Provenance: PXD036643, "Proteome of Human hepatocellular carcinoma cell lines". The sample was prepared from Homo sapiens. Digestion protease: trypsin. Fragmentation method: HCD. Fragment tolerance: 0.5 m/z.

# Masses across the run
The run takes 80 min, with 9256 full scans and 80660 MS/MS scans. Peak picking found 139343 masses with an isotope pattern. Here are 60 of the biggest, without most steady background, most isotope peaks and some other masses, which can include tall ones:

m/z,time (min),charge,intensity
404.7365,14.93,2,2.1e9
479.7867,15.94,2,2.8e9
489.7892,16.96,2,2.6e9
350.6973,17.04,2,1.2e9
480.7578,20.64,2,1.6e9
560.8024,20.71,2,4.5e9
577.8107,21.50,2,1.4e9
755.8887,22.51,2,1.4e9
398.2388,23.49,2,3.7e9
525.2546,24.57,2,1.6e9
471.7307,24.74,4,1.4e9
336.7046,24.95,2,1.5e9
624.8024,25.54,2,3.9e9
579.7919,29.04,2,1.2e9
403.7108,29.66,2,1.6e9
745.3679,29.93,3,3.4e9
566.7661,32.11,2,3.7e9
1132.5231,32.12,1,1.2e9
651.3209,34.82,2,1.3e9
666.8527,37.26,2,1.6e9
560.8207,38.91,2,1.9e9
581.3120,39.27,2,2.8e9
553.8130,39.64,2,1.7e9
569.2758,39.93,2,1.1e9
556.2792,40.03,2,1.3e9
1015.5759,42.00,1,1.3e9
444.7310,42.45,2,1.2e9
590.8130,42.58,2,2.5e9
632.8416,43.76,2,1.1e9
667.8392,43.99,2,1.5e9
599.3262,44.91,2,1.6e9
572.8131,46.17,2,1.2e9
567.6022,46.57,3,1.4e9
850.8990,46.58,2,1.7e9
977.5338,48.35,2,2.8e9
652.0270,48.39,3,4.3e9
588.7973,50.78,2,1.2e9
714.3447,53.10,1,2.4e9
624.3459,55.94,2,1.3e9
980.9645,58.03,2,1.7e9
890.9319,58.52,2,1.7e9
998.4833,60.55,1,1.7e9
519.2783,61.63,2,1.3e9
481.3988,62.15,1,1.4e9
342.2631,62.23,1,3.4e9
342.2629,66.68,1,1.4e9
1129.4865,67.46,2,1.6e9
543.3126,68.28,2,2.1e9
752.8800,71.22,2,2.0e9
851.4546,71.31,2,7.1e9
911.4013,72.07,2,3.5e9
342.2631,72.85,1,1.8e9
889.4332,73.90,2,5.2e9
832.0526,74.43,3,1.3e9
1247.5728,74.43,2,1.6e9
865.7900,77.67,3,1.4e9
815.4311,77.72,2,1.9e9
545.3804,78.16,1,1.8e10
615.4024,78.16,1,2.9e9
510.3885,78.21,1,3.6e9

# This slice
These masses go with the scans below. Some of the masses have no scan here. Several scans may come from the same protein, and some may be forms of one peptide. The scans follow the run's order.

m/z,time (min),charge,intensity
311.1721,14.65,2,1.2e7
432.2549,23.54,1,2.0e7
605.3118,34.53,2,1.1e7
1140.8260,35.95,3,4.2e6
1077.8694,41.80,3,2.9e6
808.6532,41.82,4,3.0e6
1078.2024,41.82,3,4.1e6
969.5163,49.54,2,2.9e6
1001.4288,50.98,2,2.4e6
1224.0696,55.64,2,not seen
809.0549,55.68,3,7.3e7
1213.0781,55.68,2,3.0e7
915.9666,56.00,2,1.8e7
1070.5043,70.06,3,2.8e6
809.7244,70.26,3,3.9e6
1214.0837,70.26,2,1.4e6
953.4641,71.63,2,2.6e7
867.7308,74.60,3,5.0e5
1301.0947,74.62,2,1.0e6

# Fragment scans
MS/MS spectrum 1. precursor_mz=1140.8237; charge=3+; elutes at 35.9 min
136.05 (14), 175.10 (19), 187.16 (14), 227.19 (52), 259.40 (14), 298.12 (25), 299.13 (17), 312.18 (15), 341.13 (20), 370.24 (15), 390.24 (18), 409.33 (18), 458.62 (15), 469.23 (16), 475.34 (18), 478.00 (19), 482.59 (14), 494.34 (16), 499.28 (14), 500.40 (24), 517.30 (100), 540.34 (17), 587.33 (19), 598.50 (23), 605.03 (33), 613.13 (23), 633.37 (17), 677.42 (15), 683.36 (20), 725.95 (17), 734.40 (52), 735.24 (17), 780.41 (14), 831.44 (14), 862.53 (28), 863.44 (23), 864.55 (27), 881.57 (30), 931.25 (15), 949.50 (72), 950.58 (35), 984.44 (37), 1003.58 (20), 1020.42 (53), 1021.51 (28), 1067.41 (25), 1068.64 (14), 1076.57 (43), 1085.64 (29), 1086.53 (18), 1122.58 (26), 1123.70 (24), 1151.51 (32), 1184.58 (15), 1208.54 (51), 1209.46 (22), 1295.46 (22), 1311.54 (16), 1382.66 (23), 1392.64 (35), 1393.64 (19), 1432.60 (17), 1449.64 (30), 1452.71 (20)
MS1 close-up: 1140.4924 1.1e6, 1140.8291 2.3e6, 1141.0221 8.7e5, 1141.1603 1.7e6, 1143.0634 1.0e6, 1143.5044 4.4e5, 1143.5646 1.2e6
Assignment: LQGTSSHSADTPEASLDSGEGPSGMASQGC(cam)PSASR isolated at M+1 (0.90)
Matched peaks:
- y_1, 175.10
- y_5(2+), 259.40
- b_5-H2O, 469.23
- y_9(2+), 475.34
- y_5-H2O, 499.28
- y_5, 517.30
- y_12(2+), 605.03
- y_6, 677.42
- y_7, 734.40
- y_7+i, 735.24
- b_8-H2O, 780.41
- y_9, 949.50
- y_9+i, 950.58
- b_10, 984.44
- y_10, 1020.42
- y_10+i, 1021.51
- b_11, 1085.64
- b_11+i, 1086.53
- y_11, 1151.51
- y_12, 1208.54
- y_12+i, 1209.46
- y_13, 1295.46
- b_13 or y_27(2+), 1311.54
- b_14, 1382.66
- y_14, 1392.64
- y_14+i, 1393.64
- y_15-NH3, 1432.60
- y_15, 1449.64

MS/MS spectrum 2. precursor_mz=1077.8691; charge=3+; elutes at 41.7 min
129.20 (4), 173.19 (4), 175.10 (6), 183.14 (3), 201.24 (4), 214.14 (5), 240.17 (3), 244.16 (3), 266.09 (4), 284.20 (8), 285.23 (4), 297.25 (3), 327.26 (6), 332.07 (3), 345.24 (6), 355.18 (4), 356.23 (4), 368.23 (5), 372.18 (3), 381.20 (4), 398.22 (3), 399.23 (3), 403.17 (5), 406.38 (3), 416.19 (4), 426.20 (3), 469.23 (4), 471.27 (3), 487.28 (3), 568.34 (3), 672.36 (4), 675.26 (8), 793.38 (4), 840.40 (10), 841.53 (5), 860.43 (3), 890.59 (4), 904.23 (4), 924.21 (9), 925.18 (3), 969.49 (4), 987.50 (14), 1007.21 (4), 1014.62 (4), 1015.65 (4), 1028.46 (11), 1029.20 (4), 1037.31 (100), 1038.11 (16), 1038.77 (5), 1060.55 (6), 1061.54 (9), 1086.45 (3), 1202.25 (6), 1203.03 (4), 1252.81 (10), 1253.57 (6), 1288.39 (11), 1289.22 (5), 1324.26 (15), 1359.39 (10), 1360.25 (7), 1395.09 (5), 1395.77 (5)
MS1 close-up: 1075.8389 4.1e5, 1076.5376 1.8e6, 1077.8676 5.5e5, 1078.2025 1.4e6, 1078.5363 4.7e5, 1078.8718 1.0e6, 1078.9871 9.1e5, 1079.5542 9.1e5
Assignment: VTTAAAAAATSQDPEQHLTELREPAPGTNQR (0.90)
Matched peaks:
- a_2, 173.19
- y_1, 175.10
- b_2-H2O, 183.14
- b_2, 201.24
- b_3-H2O, 284.20
- b_4-H2O, 355.18
- b_5-H2O, 426.20
- b_7-H2O, 568.34
- y_6, 672.36
- y_8, 840.40
- y_8+i, 841.53
- y_16(2+) or b_19-H2O(2+), 924.21
- y_9, 969.49
- y_18-H2O(2+) or y_18-NH3(2+), 1028.46
- y_18(2+), 1037.31
- y_21(2+), 1202.25
- y_22(2+), 1252.81
- y_23(2+), 1288.39
- y_25(2+), 1359.39

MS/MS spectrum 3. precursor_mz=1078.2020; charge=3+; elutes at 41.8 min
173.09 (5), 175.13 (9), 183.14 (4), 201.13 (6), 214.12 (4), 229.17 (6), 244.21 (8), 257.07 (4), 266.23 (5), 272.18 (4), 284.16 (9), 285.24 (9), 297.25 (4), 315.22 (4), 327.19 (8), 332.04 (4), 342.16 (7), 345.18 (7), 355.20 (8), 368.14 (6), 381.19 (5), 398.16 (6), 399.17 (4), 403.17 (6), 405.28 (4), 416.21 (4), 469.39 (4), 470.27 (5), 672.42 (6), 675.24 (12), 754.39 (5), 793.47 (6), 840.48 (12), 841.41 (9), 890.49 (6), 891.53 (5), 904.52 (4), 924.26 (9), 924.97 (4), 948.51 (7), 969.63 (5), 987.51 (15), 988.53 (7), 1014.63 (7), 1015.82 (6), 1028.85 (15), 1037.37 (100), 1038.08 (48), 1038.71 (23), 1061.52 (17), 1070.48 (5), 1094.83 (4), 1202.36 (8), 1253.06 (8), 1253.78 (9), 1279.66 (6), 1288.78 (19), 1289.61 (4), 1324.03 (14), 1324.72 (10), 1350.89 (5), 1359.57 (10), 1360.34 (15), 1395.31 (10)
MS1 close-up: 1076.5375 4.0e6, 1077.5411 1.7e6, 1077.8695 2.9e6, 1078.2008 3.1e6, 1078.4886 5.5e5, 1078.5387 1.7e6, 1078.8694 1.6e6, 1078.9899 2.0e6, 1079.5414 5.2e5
Assignment: VTTAAAAAATSQDPEQHLTELREPAPGTNQR isolated at M+1 (0.25) or VTTAAAAAATSQ(deam)DPEQHLTELREPAPGTNQR (0.20) or VTTAAAAAATSQDPEQ(deam)HLTELREPAPGTNQR (0.15)
Matched peaks (first sequence):
- a_2, 173.09
- y_1, 175.13
- b_2-H2O, 183.14
- b_2, 201.13
- b_3-H2O, 284.16
- b_4-H2O, 355.20
- y_6, 672.42
- y_8, 840.48
- y_16(2+) or b_19-H2O(2+), 924.26
- y_9, 969.63
- y_18(2+), 1037.37
- y_19(2+), 1094.83
- y_21(2+), 1202.36
- y_24(2+), 1324.03
- y_25(2+), 1359.57

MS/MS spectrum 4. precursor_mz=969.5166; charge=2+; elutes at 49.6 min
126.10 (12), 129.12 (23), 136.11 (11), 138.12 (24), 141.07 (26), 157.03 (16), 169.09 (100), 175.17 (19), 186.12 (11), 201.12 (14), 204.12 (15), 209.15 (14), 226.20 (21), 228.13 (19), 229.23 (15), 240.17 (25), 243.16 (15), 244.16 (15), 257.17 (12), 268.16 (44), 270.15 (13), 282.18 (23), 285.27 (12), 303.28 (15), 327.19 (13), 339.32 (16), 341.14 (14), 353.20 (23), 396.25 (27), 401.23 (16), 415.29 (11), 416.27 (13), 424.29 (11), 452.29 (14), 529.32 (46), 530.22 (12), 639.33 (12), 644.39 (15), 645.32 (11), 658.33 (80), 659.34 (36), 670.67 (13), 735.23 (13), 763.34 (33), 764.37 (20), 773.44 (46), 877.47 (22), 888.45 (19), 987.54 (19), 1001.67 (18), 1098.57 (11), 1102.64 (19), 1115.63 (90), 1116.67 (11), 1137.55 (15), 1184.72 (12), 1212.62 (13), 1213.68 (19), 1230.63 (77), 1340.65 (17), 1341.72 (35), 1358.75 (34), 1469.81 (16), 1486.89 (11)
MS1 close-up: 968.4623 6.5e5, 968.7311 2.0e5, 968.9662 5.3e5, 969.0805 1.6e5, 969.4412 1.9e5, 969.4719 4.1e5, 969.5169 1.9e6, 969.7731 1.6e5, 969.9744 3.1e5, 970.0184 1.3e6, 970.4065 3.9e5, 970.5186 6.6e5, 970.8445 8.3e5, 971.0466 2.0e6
Assignment: ALPAVQQN(deam)NLDEDLIRK (0.80) or ALPAVQQNN(deam)LDEDLIRK (0.15)
Matched peaks (first sequence):
- y_1-H2O, 129.12
- a_2, 157.03
- b_3, 282.18
- y_2-H2O, 285.27
- y_2, 303.28
- b_4, 353.20
- y_3, 416.27
- a_5, 424.29
- b_5, 452.29
- y_4, 529.32
- y_4+i, 530.22
- y_5, 644.39
- y_6, 773.44
- y_15(2+), 877.47
- y_7, 888.45
- y_8, 1001.67
- y_9-NH3, 1098.57
- y_9, 1115.63
- y_9+i, 1116.67
- a_11, 1137.55
- y_10-H2O, 1212.62
- y_10, 1230.63
- y_11-H2O, 1340.65
- y_11, 1358.75
- y_12, 1486.89

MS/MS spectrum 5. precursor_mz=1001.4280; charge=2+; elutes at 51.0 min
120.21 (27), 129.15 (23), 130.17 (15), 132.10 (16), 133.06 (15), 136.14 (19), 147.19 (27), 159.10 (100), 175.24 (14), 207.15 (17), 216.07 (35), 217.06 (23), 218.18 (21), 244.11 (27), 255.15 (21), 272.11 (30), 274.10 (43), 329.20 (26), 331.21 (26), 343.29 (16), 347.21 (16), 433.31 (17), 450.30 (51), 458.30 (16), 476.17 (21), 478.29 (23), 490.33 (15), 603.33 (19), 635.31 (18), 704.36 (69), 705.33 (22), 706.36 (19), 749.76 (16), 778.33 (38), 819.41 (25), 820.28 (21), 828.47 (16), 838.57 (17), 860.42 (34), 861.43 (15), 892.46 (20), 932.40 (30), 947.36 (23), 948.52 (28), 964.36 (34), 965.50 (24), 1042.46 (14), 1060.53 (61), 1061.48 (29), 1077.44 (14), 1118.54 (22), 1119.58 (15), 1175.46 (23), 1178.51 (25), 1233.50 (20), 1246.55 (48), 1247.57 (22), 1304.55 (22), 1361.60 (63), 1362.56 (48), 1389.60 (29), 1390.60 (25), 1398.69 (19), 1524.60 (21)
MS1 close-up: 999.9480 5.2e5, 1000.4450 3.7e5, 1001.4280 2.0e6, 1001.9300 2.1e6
Assignment: FSGWYDADLSPAGHEEAK plus a sodium ion in place of a proton (+21.982 Da), site not determined (0.90)
Matched peaks:
- y_1-H2O, 129.15
- imm(Y), 136.14
- y_1, 147.19
- imm(W), 159.10
- a_2, 207.15
- y_2, 218.18
- b_3-H2O, 274.10
- y_3-H2O, 329.20
- y_3, 347.21
- a_4, 450.30
- b_4, 478.29
- y_5, 635.31
- b_15(2+), 828.47
- y_8, 860.42
- y_8+i, 861.43
- y_9, 947.36
- y_10, 1060.53
- y_10+i, 1061.48
- y_11, 1175.46
- y_12, 1246.55
- y_12+i, 1247.57
- y_13, 1361.60
- y_13+i, 1362.56
- y_14, 1524.60

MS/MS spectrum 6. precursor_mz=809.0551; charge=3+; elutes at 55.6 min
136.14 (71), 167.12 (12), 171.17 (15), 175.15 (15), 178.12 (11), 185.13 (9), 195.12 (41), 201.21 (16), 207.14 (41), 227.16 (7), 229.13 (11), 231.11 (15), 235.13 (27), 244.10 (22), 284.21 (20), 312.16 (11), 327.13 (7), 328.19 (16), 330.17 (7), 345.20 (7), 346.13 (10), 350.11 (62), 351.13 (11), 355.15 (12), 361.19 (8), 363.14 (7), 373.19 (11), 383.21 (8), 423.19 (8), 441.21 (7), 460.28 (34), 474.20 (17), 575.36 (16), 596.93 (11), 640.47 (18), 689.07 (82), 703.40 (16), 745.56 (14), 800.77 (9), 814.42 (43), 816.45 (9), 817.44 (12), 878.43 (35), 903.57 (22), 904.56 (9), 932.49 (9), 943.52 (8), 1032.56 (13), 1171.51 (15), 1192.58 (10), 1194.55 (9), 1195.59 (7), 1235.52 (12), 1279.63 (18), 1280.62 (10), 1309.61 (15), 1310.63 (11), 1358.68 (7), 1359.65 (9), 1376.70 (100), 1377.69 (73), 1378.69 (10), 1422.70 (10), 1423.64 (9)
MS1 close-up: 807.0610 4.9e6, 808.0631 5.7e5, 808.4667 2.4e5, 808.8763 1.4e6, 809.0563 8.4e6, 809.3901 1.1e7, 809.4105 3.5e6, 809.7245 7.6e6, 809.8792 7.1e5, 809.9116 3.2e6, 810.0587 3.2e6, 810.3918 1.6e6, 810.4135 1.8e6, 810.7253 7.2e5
Assignment: YADLTEDQLPSC(cam)ESLKDTIAR (0.99)
Matched peaks:
- imm(Y), 136.14
- y_1, 175.15
- a_2, 207.14
- y_2-NH3, 229.13
- b_2, 235.13
- b_3, 350.11
- b_3+i, 351.13
- y_4, 460.28
- y_5, 575.36
- y_10(2+), 596.93
- y_11(2+), 640.47
- y_12(2+), 689.07
- y_6, 703.40
- y_13(2+), 745.56
- y_7, 816.45
- y_8, 903.57
- y_8+i, 904.56
- y_9, 1032.56
- y_10, 1192.58
- y_11, 1279.63
- y_11+i, 1280.62
- y_12-H2O, 1358.68
- y_12-NH3, 1359.65
- y_12, 1376.70
- y_12+i, 1377.69

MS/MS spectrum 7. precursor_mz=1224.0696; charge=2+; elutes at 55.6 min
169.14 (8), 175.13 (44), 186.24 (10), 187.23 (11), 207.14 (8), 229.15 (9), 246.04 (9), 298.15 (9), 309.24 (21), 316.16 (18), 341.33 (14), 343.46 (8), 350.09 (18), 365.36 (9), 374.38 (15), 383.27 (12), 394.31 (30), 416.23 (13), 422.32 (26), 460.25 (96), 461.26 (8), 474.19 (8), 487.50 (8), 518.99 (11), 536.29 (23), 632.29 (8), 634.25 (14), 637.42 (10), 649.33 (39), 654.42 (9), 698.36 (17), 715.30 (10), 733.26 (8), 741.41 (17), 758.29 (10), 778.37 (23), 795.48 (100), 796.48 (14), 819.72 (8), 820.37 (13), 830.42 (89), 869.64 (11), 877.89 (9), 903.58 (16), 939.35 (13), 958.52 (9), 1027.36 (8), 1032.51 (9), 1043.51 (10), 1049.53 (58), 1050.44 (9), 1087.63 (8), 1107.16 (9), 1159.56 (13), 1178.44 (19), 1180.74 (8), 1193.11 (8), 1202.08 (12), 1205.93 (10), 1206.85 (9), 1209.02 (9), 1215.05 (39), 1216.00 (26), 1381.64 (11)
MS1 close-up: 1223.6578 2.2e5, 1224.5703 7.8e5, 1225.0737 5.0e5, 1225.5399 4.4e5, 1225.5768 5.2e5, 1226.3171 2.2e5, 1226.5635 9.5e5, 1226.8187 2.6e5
Compared with scan 6, this peptide measures about 21.98 Da heavier. The peaks in common include that scan's b_3, y_1, y_4, y_8 and y_9.
Assignment: YADLTEDQLPSC(cam)ESLKDTIAR, carrying a sodium ion in place of a proton (+21.982 Da) at an undetermined site (0.90)
Matched peaks:
- y_1, 175.13
- a_2, 207.14
- y_2-NH3, 229.15
- y_2, 246.04
- y_3-H2O, 341.33
- b_3, 350.09
- y_4, 460.25
- y_4+i, 461.26
- a_5, 536.29
- b_6, 715.30
- b_7, 830.42
- y_8, 903.58
- b_8, 958.52
- y_9, 1032.51
- a_9, 1043.51
- y_18(2+), 1049.53
- y_19(2+), 1107.16
- prec-H2O(2+), 1215.05

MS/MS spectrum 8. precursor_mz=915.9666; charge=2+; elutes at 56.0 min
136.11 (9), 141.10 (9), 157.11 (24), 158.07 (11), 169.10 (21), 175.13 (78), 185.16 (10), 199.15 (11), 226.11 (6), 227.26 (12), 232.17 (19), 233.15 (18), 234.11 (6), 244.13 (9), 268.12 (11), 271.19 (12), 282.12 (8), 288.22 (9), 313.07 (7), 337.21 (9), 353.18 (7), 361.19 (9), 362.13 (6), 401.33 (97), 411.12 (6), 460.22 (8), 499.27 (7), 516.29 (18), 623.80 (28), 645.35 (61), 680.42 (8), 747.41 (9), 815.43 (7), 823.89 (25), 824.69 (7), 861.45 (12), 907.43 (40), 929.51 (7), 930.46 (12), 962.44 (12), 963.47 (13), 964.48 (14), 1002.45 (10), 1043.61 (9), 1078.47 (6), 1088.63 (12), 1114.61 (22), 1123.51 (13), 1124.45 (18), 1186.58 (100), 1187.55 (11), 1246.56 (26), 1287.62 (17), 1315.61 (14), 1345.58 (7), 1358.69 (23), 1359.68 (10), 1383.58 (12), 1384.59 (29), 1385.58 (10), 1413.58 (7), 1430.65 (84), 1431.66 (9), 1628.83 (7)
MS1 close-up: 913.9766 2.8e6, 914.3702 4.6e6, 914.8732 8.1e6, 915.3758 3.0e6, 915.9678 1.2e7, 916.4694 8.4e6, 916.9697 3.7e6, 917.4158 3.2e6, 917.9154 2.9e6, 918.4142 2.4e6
Assignment: ALPAVQQNNLDEDLIR plus a sodium ion in place of a proton (+21.982 Da), site not determined (0.90)
Matched peaks:
- a_2 or y_1-H2O, 157.11
- y_1, 175.13
- b_2, 185.16
- y_2-NH3, 271.19
- b_3, 282.12
- y_2, 288.22
- b_4, 353.18
- y_3, 401.33
- y_4-NH3, 499.27
- y_4, 516.29
- y_5, 645.35
- a_7, 680.42
- y_14(2+), 823.89
- prec-H2O(2+), 907.43
- y_9, 1123.51
- b_11, 1186.58
- b_11+i, 1187.55
- a_12, 1287.62
- b_12, 1315.61
- b_13-NH3, 1413.58
- b_13, 1430.65
- b_13+i, 1431.66

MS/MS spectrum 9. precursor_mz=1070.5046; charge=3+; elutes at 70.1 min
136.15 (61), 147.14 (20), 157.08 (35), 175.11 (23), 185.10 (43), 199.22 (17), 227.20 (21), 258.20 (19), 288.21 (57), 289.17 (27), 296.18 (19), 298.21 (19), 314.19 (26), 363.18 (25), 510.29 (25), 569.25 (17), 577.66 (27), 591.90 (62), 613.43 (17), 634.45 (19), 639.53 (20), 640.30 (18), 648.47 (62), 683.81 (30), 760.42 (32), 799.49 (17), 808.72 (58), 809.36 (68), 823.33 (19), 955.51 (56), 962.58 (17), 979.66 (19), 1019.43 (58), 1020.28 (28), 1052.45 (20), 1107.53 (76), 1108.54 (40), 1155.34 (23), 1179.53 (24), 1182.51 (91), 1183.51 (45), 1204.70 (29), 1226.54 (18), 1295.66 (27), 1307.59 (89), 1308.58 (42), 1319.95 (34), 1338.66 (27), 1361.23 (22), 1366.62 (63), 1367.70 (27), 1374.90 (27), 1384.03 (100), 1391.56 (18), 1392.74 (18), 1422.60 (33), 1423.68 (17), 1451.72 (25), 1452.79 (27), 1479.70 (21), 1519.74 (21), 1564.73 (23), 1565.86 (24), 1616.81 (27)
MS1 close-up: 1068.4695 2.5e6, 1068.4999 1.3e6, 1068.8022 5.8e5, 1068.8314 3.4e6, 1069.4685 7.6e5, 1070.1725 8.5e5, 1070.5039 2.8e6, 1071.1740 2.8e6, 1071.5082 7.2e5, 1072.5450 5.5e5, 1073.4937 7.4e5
Assignment: GHGDSVDQLC(cam)WHPSNPDLFVTASGDKTIR (0.90)
Matched peaks:
- y_1-H2O, 157.08
- y_1, 175.11
- y_2, 288.21
- y_14(2+), 760.42
- b_21(2+), 1182.51
- y_12, 1307.59
- y_12+i, 1308.58
- y_13, 1422.60
- y_13+i, 1423.68
- b_27-H2O(2+), 1452.79
- y_26(2+), 1479.70
- y_14, 1519.74
- y_15-NH3, 1616.81

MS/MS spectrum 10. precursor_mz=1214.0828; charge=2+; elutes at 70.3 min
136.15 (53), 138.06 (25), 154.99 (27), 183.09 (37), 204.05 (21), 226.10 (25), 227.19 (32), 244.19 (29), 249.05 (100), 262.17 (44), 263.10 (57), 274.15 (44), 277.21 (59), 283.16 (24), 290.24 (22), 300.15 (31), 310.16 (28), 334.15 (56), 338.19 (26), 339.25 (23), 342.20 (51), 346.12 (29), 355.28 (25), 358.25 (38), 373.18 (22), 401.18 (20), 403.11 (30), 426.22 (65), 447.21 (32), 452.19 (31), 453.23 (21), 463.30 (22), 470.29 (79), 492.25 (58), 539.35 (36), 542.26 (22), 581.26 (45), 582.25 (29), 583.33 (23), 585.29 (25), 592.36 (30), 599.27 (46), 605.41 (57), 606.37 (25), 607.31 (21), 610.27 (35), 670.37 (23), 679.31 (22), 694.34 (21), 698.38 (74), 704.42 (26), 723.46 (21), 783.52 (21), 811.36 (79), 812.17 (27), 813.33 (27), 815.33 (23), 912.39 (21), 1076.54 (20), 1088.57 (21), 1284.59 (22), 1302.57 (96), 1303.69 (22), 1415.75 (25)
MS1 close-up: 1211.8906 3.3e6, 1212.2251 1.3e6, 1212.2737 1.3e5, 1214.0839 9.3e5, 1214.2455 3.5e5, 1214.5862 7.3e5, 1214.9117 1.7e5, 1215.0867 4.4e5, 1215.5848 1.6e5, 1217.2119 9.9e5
Assignment: LYFDALEC(cam)LPEDKEVLTEDK (0.99)
Matched peaks:
- imm(Y), 136.15
- y_2-H2O, 244.19
- a_2, 249.05
- y_2, 262.17
- b_2, 277.21
- y_3-H2O, 373.18
- y_4, 492.25
- b_4, 539.35
- b_5-H2O, 592.36
- y_5, 605.41
- y_5+i, 606.37
- b_5, 610.27
- y_6, 704.42
- b_6, 723.46
- y_9, 1076.54
- y_11-H2O, 1284.59
- y_11, 1302.57
- y_11+i, 1303.69
- y_12, 1415.75

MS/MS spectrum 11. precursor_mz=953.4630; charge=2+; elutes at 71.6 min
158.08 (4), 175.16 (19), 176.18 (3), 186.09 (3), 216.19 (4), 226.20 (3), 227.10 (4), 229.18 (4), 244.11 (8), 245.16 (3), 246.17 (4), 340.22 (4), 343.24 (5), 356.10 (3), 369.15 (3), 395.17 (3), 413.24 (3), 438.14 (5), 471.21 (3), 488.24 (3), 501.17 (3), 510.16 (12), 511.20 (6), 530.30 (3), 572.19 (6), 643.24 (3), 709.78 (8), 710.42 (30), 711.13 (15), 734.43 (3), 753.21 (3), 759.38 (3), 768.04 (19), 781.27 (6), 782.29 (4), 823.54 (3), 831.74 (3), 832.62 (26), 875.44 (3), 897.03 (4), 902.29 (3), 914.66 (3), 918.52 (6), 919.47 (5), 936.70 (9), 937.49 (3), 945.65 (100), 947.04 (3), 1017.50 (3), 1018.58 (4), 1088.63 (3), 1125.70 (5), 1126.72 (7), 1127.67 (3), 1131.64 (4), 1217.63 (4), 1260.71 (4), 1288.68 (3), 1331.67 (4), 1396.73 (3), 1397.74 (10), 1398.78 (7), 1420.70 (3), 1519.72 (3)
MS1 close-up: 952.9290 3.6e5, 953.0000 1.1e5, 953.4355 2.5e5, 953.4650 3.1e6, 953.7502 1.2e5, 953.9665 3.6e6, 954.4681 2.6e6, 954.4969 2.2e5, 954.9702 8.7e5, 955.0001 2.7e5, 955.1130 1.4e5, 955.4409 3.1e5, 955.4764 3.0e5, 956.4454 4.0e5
Assignment: NEEDAAELVALAQAVNAR, carrying a sodium ion in place of a proton (+21.982 Da) at an undetermined site (0.40)
Matched peaks:
- y_1-NH3, 158.08
- y_1, 175.16
- a_2, 216.19
- b_2-H2O, 226.20
- b_2-NH3, 227.10
- y_2-NH3, 229.18
- b_2, 244.11
- y_2, 246.17
- y_3-NH3, 343.24
- b_3, 395.17
- b_4, 510.16
- y_5, 530.30
- a_7, 753.21
- b_7, 781.27
- y_11, 1125.70
- y_14, 1396.73

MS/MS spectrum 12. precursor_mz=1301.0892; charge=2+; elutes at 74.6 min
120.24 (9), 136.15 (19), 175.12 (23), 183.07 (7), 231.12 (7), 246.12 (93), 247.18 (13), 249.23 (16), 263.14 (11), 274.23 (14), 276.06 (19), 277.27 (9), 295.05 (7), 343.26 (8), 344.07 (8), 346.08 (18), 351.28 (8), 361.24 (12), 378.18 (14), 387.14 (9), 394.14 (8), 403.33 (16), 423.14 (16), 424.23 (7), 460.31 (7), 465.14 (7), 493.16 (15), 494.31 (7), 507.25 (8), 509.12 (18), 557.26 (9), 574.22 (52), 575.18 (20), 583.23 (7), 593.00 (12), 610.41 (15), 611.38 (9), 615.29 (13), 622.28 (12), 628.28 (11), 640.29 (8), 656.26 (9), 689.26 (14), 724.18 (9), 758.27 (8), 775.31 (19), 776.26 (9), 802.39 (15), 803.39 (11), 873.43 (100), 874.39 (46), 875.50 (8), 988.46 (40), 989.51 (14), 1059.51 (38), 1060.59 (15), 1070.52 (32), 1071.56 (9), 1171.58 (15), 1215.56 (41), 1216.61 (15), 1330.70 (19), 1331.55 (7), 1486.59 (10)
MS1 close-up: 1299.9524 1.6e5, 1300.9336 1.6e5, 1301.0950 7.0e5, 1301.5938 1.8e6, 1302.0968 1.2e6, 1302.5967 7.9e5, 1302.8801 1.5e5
Assignment: IYDDDFFQNLDGVAN(deam)ALDNVDAR (0.90)
Matched peaks:
- imm(Y), 136.15
- y_1, 175.12
- y_2, 246.12
- a_2, 249.23
- y_3-H2O, 343.26
- y_3, 361.24
- y_4, 460.31
- b_4, 507.25
- y_5-NH3, 557.26
- y_5, 574.22
- y_5+i, 575.18
- b_5, 622.28
- y_6, 689.26
- y_7, 802.39
- y_8, 873.43
- y_8+i, 874.39
- y_9, 988.46
- y_9+i, 989.51
- y_10, 1059.51
- y_10+i, 1060.59
- y_12, 1215.56
- y_12+i, 1216.61
- y_13, 1330.70
- y_13+i, 1331.55

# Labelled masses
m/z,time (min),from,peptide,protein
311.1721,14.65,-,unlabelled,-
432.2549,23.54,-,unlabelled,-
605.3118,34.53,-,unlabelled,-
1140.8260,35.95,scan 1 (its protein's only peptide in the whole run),LQGTSSHSADTPEASLDSGEGPSGMASQGC(cam)PSASR isolated at M+1,DAXX (rests on one peptide)
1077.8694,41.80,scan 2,VTTAAAAAATSQDPEQHLTELREPAPGTNQR,COPS7A
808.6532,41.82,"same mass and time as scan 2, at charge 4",VTTAAAAAATSQDPEQHLTELREPAPGTNQR,COPS7A
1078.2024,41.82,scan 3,VTTAAAAAATSQDPEQHLTELREPAPGTNQR isolated at M+1 (only a guess),"COPS7A, if the peptide is right"
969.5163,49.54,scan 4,ALPAVQQN(deam)NLDEDLIRK (site uncertain),UBA1
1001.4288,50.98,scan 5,"FSGWYDADLSPAGHEEAK plus a sodium ion in place of a proton (+21.982 Da), site not determined",PGAM1
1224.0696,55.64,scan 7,YADLTEDQLPSC(cam)ESLKDTIAR + a sodium ion in place of a proton (+21.982 Da) (site open),PGAM1
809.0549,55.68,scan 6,YADLTEDQLPSC(cam)ESLKDTIAR,PGAM1
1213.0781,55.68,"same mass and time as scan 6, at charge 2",YADLTEDQLPSC(cam)ESLKDTIAR,PGAM1
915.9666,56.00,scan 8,"ALPAVQQNNLDEDLIR, carrying a sodium ion in place of a proton (+21.982 Da) at an undetermined site",UBA1
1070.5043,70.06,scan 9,GHGDSVDQLC(cam)WHPSNPDLFVTASGDKTIR,THOC3
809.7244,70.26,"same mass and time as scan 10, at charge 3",LYFDALEC(cam)LPEDKEVLTEDK,UBA1
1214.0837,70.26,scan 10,LYFDALEC(cam)LPEDKEVLTEDK,UBA1
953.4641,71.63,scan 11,"NEEDAAELVALAQAVNAR plus a sodium ion in place of a proton (+21.982 Da), site not determined (only a guess)","UBA1, if the peptide is right"
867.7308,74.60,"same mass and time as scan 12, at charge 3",IYDDDFFQNLDGVAN(deam)ALDNVDAR,UBA1
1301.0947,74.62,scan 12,IYDDDFFQNLDGVAN(deam)ALDNVDAR,UBA1

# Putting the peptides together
- Scans 4, 8, 10 and 12: 4 peptides of Ubiquitin-like modifier-activating enzyme 1 (UBA1, P22314). These scans cover residues 369-385, 424-443 and 559-581 of its 1058 residues. Scan 11 may belong here too.
- Scans 5, 6 and 7: 2 peptides of Phosphoglycerate mutase 1 (PGAM1, P18669). These scans cover residues 22-39 and 142-162 of its 254 residues.